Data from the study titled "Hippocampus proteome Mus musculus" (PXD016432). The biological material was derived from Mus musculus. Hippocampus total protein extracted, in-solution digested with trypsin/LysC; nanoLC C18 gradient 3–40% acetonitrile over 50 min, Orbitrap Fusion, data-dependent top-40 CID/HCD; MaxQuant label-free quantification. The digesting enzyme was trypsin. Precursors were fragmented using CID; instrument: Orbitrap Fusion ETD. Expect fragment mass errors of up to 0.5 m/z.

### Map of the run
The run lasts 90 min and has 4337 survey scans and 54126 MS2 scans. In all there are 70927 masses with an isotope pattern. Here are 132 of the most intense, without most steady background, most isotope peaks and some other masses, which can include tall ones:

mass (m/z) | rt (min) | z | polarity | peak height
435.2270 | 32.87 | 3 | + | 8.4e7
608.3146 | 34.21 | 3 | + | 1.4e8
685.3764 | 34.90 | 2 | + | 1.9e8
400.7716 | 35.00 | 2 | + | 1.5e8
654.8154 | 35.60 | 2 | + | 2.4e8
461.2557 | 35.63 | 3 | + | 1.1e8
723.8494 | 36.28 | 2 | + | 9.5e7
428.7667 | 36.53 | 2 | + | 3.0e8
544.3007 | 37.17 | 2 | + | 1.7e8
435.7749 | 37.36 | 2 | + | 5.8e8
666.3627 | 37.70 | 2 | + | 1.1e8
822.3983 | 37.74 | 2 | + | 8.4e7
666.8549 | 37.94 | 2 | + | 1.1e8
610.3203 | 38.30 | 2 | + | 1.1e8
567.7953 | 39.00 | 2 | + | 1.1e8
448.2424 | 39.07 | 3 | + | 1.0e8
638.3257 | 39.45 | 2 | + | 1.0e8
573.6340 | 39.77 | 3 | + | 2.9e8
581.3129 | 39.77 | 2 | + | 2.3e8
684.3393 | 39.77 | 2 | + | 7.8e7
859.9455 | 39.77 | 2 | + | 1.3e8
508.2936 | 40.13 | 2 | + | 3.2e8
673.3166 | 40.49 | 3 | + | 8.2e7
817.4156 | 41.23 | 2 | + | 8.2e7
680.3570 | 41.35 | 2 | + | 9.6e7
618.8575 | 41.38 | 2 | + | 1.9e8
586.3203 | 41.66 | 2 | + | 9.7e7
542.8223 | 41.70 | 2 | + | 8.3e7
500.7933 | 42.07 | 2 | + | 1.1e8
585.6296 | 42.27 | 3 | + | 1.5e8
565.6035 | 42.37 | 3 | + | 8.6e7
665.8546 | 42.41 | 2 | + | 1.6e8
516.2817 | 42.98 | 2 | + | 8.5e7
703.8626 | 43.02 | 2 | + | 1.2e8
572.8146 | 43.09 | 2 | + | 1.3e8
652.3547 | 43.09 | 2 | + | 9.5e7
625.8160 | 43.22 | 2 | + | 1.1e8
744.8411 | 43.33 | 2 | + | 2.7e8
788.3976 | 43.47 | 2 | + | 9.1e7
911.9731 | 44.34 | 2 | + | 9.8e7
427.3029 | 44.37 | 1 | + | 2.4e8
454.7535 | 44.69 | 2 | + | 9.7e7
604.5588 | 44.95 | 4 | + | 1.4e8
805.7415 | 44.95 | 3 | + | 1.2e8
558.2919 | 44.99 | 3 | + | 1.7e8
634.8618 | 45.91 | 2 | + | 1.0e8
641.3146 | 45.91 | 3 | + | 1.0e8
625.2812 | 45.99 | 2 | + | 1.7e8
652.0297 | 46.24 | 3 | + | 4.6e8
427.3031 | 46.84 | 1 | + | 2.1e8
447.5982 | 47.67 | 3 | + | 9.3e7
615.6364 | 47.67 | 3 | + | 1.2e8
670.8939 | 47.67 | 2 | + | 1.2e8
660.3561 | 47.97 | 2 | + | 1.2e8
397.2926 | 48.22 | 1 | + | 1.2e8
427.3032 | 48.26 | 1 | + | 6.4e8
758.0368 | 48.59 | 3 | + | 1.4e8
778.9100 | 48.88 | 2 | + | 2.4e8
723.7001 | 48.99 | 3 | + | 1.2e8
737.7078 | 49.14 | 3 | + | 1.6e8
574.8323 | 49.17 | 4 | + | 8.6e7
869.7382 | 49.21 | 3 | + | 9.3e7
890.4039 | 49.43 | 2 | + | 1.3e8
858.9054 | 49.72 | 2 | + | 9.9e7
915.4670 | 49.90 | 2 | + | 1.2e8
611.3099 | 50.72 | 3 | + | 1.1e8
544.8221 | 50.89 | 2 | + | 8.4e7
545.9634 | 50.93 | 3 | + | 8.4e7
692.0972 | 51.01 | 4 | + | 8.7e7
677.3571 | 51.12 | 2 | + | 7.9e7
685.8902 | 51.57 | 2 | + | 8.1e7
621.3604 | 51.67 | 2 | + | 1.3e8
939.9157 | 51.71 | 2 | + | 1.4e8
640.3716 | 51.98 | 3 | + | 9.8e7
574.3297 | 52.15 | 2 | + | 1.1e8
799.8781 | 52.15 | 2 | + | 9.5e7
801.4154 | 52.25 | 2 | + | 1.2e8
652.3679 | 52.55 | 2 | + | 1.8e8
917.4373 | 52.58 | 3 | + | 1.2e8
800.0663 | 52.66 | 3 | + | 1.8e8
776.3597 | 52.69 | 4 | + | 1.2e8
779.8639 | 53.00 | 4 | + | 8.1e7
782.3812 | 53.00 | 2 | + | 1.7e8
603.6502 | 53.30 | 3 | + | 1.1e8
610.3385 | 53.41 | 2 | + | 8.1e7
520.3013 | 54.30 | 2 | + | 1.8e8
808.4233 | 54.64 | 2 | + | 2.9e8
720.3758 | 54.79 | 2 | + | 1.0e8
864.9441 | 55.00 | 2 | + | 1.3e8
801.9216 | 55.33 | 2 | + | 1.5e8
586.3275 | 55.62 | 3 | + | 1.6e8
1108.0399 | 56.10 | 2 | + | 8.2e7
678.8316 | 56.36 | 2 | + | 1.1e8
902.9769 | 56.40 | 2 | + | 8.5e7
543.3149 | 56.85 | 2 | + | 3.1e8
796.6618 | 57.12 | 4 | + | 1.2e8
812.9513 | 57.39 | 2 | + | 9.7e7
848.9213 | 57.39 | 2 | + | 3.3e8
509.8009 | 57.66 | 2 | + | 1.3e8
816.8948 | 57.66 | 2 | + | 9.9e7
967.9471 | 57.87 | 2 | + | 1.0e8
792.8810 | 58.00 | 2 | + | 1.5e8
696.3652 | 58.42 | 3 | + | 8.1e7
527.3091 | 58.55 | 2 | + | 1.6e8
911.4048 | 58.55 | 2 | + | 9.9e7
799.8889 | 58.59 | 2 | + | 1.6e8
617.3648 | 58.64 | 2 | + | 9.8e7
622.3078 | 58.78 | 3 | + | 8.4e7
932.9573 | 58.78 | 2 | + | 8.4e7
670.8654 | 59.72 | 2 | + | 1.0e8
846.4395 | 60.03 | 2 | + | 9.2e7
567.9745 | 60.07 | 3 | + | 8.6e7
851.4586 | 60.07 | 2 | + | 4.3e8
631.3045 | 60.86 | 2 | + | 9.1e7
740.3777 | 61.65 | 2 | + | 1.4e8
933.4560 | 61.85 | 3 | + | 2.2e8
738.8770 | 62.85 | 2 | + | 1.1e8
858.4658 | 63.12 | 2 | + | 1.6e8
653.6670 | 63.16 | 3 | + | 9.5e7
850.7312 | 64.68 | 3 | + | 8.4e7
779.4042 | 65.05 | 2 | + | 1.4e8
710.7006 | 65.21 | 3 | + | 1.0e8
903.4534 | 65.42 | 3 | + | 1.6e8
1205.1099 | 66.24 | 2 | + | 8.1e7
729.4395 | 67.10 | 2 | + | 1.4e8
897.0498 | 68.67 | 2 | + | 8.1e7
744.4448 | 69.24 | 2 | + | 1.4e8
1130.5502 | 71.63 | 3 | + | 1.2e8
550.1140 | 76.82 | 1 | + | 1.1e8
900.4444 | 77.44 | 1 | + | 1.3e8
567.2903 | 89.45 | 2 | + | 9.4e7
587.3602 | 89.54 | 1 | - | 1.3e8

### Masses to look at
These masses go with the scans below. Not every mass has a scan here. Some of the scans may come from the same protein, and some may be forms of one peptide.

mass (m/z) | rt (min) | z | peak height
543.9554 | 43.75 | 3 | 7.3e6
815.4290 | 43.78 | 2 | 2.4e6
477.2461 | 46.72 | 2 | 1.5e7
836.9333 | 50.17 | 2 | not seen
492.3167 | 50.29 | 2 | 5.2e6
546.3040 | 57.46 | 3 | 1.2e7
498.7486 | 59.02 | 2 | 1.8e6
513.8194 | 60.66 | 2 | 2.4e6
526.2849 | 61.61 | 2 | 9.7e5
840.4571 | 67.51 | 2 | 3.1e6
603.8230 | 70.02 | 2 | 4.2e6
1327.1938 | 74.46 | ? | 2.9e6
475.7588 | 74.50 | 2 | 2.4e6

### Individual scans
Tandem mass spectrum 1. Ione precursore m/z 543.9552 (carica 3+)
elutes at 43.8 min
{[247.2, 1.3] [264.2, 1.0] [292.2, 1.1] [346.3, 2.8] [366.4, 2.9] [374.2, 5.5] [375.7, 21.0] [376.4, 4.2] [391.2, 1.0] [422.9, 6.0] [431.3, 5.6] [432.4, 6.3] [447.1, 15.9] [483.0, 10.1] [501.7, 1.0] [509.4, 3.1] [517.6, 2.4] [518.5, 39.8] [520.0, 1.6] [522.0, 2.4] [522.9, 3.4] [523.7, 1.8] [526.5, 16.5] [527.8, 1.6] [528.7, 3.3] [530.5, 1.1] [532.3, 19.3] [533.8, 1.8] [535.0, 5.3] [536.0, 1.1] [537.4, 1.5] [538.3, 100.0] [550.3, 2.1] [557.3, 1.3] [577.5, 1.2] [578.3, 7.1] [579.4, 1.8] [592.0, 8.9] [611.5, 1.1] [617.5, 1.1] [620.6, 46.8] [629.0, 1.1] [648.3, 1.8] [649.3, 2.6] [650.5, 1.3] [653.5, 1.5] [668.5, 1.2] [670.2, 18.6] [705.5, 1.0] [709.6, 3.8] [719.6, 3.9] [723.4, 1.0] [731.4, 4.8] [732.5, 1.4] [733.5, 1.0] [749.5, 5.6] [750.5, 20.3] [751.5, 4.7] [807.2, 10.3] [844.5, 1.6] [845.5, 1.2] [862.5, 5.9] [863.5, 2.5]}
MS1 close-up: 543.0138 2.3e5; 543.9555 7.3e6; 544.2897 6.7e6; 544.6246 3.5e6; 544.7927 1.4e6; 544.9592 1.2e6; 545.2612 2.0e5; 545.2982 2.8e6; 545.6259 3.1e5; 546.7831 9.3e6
Possible identities: {"QYVGFATLPNQVHR": 0.99}
From: Septin-5 (Septin5, Q9Z2Q6)
Explained peaks: p-H2O 3+ = 538.3 | y11 2+ = 620.6 | y9 2+ = 518.5 | y6 = 750.5 | y12 2+ = 670.2 | y12 3+ = 447.1 | y8 2+ = 483.0 | y10 2+ = 592.0 | b5-NH3 = 578.3 | b8-H2O = 862.5 | b3-NH3 = 374.2 | b6-NH3 = 649.3 | b5-NH3 iso1 = 579.4 | b6-NH3 iso1 = 650.5

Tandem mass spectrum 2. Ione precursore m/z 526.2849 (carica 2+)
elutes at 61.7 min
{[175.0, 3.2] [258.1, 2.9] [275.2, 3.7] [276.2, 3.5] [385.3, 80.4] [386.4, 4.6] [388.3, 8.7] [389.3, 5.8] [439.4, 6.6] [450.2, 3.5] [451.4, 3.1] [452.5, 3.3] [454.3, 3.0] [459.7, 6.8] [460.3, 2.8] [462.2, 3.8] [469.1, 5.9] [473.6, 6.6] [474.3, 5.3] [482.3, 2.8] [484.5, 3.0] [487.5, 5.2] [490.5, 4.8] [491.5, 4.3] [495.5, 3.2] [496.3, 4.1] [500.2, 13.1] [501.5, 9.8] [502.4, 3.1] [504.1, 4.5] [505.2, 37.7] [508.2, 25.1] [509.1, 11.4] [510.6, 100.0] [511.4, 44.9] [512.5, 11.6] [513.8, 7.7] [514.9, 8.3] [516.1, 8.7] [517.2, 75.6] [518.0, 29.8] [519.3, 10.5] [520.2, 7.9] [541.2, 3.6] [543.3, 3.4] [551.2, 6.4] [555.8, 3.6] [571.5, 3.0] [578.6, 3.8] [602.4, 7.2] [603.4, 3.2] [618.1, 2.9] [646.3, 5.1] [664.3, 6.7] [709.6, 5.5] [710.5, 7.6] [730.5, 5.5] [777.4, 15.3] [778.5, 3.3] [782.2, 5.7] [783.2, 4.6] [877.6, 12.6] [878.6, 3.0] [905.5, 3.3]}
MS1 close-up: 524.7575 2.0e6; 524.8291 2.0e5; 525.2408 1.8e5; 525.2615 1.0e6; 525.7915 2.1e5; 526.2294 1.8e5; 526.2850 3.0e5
Possible identities: {"(carb)-MFQTLIQK": 0.85}
From: ATP synthase F(0) complex subunit j, mitochondrial (Atp5mj, P56379)
Explained peaks: p-H2O 2+ = 517.2 | b6 = 777.4 | y7 = 877.6 | y4 = 501.5 | y3 = 388.3 | y5 = 602.4 | b5 = 664.3 | b4 = 551.2 | y6 = 730.5 | b5-H2O = 646.3 | y2 = 275.2 | b3 = 450.2 | b7 = 905.5 | b6 iso1 = 778.5 | y5 iso1 = 603.4 | b1 = 175.0 | y4 iso1 = 502.4 | y7 iso1 = 878.6 | y2-NH3 = 258.1

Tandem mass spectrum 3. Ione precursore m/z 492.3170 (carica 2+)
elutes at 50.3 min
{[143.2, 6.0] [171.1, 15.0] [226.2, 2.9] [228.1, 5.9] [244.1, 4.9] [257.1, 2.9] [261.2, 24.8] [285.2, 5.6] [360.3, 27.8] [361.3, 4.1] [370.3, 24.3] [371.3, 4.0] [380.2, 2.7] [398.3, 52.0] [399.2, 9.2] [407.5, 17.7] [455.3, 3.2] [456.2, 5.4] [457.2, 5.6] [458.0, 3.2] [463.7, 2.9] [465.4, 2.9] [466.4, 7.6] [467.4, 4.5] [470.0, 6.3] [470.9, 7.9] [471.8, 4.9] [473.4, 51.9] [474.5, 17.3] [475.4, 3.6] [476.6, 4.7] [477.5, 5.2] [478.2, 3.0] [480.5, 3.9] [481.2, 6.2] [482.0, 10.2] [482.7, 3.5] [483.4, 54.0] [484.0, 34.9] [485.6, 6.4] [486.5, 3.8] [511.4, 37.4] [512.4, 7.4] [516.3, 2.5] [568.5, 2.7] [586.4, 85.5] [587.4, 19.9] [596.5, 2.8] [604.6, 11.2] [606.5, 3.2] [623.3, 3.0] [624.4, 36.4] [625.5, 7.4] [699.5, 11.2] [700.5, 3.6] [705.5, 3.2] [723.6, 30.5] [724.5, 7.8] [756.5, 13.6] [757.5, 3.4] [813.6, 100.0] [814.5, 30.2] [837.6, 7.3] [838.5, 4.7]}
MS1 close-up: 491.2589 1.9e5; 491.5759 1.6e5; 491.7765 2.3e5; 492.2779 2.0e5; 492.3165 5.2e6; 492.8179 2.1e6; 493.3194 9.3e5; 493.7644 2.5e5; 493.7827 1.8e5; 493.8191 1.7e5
Possible identities: {"GLGGLILVNK": 0.99}
From: Isoaspartyl peptidase/L-asparaginase (Asrgl1, Q8C0M9)
Explained peaks: y8 = 813.6 | y5 = 586.4 | p-H2O 2+ = 483.4 | b5 = 398.3 | y4 = 473.4 | b6 = 511.4 | b7 = 624.4 | b8 = 723.6 | y8 iso1 = 814.5 | y3 = 360.3 | y2 = 261.2 | a5 = 370.3 | y5 iso1 = 587.4 | y8 2+ = 407.5 | y4 iso1 = 474.5 | b2 = 171.1 | y7 = 756.5 | y6 = 699.5 | b5 iso1 = 399.2 | b8 iso1 = 724.5 | b6 iso1 = 512.4 | b7 iso1 = 625.5 | b9 = 837.6 | a2 = 143.2 | b3 = 228.1 | b4 = 285.2 | y2-NH3 = 244.1 | b9 iso1 = 838.5 | y3 iso1 = 361.3 | y6 iso1 = 700.5 | y7 iso1 = 757.5 | b8-H2O = 705.5 | y4-H2O = 455.3 | b7-H2O = 606.5 | a4 = 257.1 | a7 = 596.5 | b5-H2O = 380.2

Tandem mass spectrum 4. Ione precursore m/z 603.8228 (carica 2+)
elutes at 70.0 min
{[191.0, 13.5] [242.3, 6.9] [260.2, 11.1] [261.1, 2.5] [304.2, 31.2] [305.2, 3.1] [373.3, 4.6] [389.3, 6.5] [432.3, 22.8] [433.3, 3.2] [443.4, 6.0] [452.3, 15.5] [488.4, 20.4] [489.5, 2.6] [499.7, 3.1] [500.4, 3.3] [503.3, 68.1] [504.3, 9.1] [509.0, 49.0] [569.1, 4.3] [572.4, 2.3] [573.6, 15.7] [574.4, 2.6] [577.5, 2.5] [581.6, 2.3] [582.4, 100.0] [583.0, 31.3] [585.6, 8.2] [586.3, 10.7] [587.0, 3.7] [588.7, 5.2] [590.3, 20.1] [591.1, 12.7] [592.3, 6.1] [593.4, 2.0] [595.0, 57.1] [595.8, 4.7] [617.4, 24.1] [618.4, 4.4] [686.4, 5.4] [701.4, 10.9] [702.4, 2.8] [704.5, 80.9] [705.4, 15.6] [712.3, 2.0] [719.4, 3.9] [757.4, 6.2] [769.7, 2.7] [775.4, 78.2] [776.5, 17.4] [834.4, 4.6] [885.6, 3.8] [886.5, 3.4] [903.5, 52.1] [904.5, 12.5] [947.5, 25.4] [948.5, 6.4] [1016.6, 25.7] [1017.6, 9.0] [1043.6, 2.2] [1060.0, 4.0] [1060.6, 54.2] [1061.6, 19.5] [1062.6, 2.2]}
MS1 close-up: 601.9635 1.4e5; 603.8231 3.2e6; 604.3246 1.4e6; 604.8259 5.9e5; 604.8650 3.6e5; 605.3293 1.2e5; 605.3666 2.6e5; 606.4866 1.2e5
Possible identities: {"(carb)-FLQASEDLLK": 0.90}
From: Nucleoside diphosphate kinase A (Nme1, P15532)
Explained peaks: y6 = 704.5 | y7 = 775.4 | b4 = 503.3 | p-H2O 2+ = 595.0 | b9 = 1060.6 | y8 = 903.5 | y9 2+ = 509.0 | b2 = 304.2 | y9 = 1016.6 | b8 = 947.5 | y5 = 617.4 | b3 = 432.3 | y4 = 488.4 | b5 = 590.3 | b9 iso1 = 1061.6 | y7 iso1 = 776.5 | y6 iso1 = 705.4 | y8 2+ = 452.3 | b1 = 191.0 | y8 iso1 = 904.5 | y2 = 260.2 | b6-H2O = 701.4 | b4 iso1 = 504.3 | y9 iso1 = 1017.6 | y2-H2O = 242.3 | b8 iso1 = 948.5 | y7-H2O = 757.4 | y6-H2O = 686.4 | y3 = 373.3 | b7 = 834.4 | y5 iso1 = 618.4 | b6 = 719.4 | y8-H2O = 885.6 | b3 iso1 = 433.3 | y4 iso1 = 489.5 | b5-H2O = 572.4 | b9-NH3 = 1043.6

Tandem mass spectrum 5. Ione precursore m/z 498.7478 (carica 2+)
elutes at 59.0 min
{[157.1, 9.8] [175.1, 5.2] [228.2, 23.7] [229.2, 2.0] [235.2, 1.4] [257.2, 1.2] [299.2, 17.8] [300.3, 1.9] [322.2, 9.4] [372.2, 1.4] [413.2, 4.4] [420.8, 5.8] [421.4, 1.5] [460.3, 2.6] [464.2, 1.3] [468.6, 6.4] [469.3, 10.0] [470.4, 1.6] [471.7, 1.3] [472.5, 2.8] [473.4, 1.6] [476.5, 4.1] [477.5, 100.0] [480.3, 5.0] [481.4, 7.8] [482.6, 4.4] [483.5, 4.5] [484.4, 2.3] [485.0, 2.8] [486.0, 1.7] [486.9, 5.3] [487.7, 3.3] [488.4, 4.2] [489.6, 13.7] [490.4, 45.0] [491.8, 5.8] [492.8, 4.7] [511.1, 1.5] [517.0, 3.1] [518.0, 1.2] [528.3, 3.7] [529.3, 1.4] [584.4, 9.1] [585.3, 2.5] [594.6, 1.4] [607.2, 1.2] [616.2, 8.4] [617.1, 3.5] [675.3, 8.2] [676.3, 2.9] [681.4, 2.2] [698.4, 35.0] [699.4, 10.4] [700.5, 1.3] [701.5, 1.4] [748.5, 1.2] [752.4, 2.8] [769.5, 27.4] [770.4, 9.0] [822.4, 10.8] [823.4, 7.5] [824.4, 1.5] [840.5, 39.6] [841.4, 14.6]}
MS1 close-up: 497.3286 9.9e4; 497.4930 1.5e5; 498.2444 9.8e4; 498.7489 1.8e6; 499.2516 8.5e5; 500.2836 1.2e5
Possible identities: {"(carb)-LAANDFFR": 0.85}
From: Mitochondrial glutamate carrier 1 (Slc25a22, Q9D6M3)
Explained peaks: y7 = 840.5 | y5 = 698.4 | y6 = 769.5 | b2 = 228.2 | b3 = 299.2 | y7 iso1 = 841.4 | p-H2O 2+ = 489.6 | b7 = 822.4 | y5 iso1 = 699.4 | y3 = 469.3 | b1 = 157.1 | y2 = 322.2 | y4 = 584.4 | y6 iso1 = 770.4 | b6 = 675.3 | y7 2+ = 420.8 | y1 = 175.1 | b4 = 413.2 | b5 = 528.3 | b6 iso1 = 676.3 | y6-NH3 = 752.4 | y4 iso1 = 585.3 | y5-NH3 = 681.4 | y3 iso1 = 470.4 | b5 iso1 = 529.3

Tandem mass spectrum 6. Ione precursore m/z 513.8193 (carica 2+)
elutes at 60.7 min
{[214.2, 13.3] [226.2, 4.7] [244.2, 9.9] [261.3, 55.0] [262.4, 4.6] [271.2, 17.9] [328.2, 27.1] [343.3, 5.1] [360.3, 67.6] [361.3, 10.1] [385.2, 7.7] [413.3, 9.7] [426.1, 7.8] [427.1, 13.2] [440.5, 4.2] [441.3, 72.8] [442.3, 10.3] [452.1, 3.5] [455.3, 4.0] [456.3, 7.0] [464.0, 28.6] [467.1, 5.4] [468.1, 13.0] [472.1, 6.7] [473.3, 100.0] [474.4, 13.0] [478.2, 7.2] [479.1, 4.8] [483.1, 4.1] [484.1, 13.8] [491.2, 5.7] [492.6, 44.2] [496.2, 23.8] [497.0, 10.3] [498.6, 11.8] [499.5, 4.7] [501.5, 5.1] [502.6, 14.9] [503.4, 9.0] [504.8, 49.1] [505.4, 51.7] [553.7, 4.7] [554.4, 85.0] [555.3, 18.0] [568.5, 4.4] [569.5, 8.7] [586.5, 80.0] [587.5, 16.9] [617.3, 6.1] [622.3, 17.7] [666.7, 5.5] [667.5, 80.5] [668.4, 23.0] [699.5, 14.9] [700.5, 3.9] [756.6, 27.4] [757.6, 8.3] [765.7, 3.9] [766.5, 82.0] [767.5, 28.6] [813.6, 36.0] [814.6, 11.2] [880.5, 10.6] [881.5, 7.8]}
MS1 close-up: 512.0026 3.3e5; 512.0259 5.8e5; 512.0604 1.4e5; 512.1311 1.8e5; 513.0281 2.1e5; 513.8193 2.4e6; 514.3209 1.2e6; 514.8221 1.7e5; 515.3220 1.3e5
Relative to scan 3, the neutral mass is about 43.00 Da heavier. Shared peaks include scan 3's y2, y3, y4, y5, y6, y7 and y8. Shifted by that mass: scan 3's b2 to 214.2, b3 to 271.2, b4 to 328.2, b5 to 441.3, b6 to 554.4.
Possible identities: {"(carb)-GLGGLILVNK": 0.90}
From: Isoaspartyl peptidase/L-asparaginase (Asrgl1, Q8C0M9)
Explained peaks: y4 = 473.3 | b6 = 554.4 | b8 = 766.5 | b7 = 667.5 | y5 = 586.5 | b5 = 441.3 | y3 = 360.3 | y2 = 261.3 | p-H2O 2+ = 504.8 | y8 = 813.6 | y9 2+ = 464.0 | b8 iso1 = 767.5 | y7 = 756.6 | b4 = 328.2 | b7 iso1 = 668.4 | b6 iso1 = 555.3 | b3 = 271.2 | y5 iso1 = 587.5 | y6 = 699.5 | b2 = 214.2 | y4 iso1 = 474.4 | y8 iso1 = 814.6 | b9 = 880.5 | b5 iso1 = 442.3 | y3 iso1 = 361.3 | y2-NH3 = 244.2 | y5-NH3 = 569.5 | y7 iso1 = 757.6 | y4-NH3 = 456.3 | y3-NH3 = 343.3 | y5-H2O = 568.5 | y6 iso1 = 700.5

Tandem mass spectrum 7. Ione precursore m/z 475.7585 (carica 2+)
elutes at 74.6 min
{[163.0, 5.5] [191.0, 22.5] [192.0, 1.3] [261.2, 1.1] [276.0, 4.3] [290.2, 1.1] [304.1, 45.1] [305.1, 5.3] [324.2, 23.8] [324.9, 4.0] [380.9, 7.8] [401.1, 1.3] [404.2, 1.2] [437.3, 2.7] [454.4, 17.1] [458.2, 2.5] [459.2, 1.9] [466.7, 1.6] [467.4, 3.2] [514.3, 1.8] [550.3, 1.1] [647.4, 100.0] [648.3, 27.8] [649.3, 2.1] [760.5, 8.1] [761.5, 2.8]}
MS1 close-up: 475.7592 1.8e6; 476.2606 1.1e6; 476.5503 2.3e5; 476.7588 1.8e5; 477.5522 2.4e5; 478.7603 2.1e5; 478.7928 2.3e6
Possible identities: {"(carb)-FLPLFDR": 0.90}
From: 10 kDa heat shock protein, mitochondrial (Hspe1, Q64433)
Explained peaks: y5 = 647.4 | b2 = 304.1 | y5 iso1 = 648.3 | y5 2+ = 324.2 | b1 = 191.0 | y6 = 760.5 | y6 2+ = 380.9 | a1 = 163.0 | y6 iso1 = 761.5 | y3 = 437.3 | b4 = 514.3 | y2 = 290.2

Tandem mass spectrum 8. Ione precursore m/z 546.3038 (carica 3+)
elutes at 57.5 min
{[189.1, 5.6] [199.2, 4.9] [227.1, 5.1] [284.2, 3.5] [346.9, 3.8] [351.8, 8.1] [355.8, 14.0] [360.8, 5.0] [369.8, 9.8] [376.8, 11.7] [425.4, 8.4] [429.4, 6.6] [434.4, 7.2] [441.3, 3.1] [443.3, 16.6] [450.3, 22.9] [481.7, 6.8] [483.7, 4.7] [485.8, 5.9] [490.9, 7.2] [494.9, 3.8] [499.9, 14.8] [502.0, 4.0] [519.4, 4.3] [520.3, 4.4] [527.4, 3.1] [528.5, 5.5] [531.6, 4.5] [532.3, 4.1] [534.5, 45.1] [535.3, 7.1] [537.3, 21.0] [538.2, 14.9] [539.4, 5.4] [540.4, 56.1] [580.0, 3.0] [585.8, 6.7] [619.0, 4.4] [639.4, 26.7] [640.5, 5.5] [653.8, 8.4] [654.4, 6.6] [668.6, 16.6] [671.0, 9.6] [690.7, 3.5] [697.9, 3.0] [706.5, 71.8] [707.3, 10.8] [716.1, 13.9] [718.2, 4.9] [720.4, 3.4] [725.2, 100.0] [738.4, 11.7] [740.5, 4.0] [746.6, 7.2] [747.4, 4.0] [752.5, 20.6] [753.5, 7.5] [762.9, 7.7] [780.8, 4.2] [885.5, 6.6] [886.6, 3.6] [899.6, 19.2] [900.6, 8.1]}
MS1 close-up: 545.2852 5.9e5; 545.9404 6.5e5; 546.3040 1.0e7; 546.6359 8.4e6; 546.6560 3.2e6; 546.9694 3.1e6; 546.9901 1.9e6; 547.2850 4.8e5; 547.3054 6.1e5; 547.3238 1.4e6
Possible identities: {"STLVHSLFLTDLYK": 0.99}
From: Septin-5 (Septin5, Q9Z2Q6)
Explained peaks: y12 2+ = 725.2 | p-H2O 3+ = 540.4 | y5 = 639.4 | y7 2+ = 450.3 | y6 = 752.5 | y7 = 899.6 | b8 2+ = 443.3 | y11 2+ = 668.6 | b9 2+ = 499.9 | y12-H2O 2+ = 716.1 | y6 2+ = 376.8 | b7 = 738.4 | b7 2+ = 369.8 | y7 iso1 = 900.6 | y6 iso1 = 753.5 | b8 = 885.5 | b2 = 189.1 | y5 iso1 = 640.5 | y10 2+ = 619.0 | b8 iso1 = 886.6 | b3-H2O = 284.2

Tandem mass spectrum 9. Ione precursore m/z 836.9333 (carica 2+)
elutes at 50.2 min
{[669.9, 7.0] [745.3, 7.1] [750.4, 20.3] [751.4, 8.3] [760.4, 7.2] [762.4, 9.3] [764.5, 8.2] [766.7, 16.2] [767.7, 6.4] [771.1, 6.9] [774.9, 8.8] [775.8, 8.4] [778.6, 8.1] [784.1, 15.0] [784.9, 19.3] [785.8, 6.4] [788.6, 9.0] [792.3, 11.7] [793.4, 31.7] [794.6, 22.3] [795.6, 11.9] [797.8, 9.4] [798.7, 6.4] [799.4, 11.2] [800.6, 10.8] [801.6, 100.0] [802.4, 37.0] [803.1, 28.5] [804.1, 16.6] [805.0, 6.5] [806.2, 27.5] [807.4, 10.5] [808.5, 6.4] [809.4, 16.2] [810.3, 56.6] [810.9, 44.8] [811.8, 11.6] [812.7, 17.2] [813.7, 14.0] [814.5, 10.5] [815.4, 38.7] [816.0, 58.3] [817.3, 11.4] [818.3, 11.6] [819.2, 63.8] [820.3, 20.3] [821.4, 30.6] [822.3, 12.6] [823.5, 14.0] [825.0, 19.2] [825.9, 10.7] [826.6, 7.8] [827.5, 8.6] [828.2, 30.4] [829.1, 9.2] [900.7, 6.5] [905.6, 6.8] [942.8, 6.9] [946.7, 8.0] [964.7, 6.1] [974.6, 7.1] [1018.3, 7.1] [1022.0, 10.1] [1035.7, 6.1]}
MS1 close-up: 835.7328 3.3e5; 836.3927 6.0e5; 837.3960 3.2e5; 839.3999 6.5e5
Possible identities: {"(carb)-QYVGFATLPNQVHR": 0.40}
From: Septin-5 (Septin5, Q9Z2Q6), if the peptide is right
Explained peaks: b7 = 810.3 | p-H2O 2+ = 828.2 | y6 = 750.4 | b7-H2O = 792.3 | y6 iso1 = 751.4 | y12 2+ = 669.9 | b8-H2O = 905.6 | y8 = 964.7 | y9 = 1035.7

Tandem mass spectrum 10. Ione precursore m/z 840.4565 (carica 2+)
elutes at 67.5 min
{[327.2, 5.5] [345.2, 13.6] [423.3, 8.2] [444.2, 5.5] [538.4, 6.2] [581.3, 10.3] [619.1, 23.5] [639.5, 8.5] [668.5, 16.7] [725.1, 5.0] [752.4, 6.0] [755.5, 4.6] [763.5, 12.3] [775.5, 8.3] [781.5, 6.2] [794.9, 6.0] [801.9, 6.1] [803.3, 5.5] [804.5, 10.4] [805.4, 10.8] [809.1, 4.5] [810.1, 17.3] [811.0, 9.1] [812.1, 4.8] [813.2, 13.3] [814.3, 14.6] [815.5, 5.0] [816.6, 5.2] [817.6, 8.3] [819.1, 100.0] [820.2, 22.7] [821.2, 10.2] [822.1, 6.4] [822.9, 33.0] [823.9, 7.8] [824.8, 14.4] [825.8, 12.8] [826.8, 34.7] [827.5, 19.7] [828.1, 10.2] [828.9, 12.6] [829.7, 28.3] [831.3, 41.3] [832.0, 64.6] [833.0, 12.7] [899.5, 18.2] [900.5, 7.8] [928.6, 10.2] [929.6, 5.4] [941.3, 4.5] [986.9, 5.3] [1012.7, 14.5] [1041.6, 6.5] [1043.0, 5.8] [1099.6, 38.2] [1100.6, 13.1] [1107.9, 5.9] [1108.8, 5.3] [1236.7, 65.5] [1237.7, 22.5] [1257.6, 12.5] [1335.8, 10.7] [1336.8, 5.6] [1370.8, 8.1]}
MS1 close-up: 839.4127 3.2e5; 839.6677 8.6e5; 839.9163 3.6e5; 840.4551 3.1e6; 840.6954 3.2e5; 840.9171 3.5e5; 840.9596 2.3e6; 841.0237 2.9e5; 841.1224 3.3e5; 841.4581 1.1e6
Compared with scan 8, the neutral mass is about 43.01 Da heavier. The peaks in common include scan 8's y5, y6, y7, y10 2+ and y12 2+. Moved by the same mass: that scan's b7 to 781.5, b8 to 928.6.
Possible identities: {"(carb)-STLVHSLFLTDLYK": 0.85}
From: Septin-5 (Septin5, Q9Z2Q6)
Explained peaks: y10 = 1236.7 | p-H2O 2+ = 831.3 | y9 = 1099.6 | y10 2+ = 619.1 | y10 iso1 = 1237.7 | y7 = 899.5 | b6 or y11 2+ = 668.5 | y8 = 1012.7 | b3 = 345.2 | y9 iso1 = 1100.6 | b11 = 1257.6 | b7-H2O = 763.5 | y11 = 1335.8 | b5 = 581.3 | b8 = 928.6 | y5 = 639.5 | y13 2+ = 775.5 | y3 = 423.3 | b12 = 1370.8 | b9 = 1041.6 | y4 = 538.4 | b7 = 781.5 | y6 = 752.4 | y11 iso1 = 1336.8 | b3-H2O = 327.2 | b4 = 444.2 | b8 iso1 = 929.6 | y12 2+ = 725.1

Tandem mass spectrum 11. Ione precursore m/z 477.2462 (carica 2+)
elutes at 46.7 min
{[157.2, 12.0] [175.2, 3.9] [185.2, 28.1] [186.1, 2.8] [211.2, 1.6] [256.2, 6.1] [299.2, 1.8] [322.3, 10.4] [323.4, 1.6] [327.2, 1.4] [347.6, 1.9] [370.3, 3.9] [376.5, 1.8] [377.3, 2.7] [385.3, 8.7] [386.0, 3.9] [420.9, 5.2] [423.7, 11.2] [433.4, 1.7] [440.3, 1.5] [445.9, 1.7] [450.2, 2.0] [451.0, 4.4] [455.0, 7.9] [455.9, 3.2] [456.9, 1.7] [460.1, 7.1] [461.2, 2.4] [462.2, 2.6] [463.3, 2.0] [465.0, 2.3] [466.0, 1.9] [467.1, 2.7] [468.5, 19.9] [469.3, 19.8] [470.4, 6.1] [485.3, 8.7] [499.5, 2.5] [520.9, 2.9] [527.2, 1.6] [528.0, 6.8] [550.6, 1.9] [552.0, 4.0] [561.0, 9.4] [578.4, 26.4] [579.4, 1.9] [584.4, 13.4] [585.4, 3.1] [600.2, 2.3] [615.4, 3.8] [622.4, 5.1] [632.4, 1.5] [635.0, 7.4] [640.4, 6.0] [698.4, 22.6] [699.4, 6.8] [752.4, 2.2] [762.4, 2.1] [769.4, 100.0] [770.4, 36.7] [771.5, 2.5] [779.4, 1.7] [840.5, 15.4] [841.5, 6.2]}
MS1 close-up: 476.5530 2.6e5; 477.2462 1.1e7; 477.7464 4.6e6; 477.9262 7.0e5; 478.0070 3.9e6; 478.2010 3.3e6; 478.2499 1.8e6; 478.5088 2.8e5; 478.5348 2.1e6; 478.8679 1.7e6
Relative to scan 5, this peptide measures about 43.00 Da lighter. The peaks in common include that scan's y1, y2, y3, y4, y5, y6, y7 and y7 2+. Moved by the same mass: that scan's b2 to 185.2, b3 to 256.2, b4 to 370.3, b5 to 485.3, b6 to 632.4.
Possible identities: {"LAANDFFR": 0.99}
From: Mitochondrial glutamate carrier 1 (Slc25a22, Q9D6M3)
Explained peaks: y6 = 769.4 | y6 iso1 = 770.4 | b2 = 185.2 | y5 = 698.4 | p-H2O 2+ = 468.5 | y3 = 469.3 | y7 = 840.5 | y4 = 584.4 | a2 or y1-H2O = 157.2 | y2 = 322.3 | y6 2+ = 385.3 | b5 = 485.3 | y5 iso1 = 699.4 | y7 iso1 = 841.5 | y3 iso1 = 470.4 | b3 = 256.2 | y7 2+ = 420.9 | b4 = 370.3 | y1 = 175.2 | b6-NH3 = 615.4 | y4 iso1 = 585.4 | y6-NH3 = 752.4 | b7-NH3 = 762.4 | b7 = 779.4 | b6 = 632.4

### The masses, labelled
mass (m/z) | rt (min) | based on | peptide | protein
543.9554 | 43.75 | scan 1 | QYVGFATLPNQVHR | Septin5
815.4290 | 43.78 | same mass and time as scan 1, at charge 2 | QYVGFATLPNQVHR | Septin5
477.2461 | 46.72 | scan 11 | LAANDFFR | Slc25a22
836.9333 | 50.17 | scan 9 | (carb)-QYVGFATLPNQVHR (only a guess) | Septin5, if the peptide is right
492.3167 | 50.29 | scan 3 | GLGGLILVNK | Asrgl1
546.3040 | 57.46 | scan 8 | STLVHSLFLTDLYK | Septin5
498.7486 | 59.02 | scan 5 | (carb)-LAANDFFR | Slc25a22
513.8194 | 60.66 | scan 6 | (carb)-GLGGLILVNK | Asrgl1
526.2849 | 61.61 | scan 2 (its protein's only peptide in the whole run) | (carb)-MFQTLIQK | Atp5mj (rests on one peptide)
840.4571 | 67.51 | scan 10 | (carb)-STLVHSLFLTDLYK | Septin5
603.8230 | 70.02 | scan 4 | (carb)-FLQASEDLLK | Nme1
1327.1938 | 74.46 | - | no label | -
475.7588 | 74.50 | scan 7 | (carb)-FLPLFDR | Hspe1

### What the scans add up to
- Scans 1, 8 and 10: 2 peptides of Septin-5 (Septin5, Q9Z2Q6). These scans cover residues 23-36 and 58-71 of its 369 residues. Scan 9 may belong here too.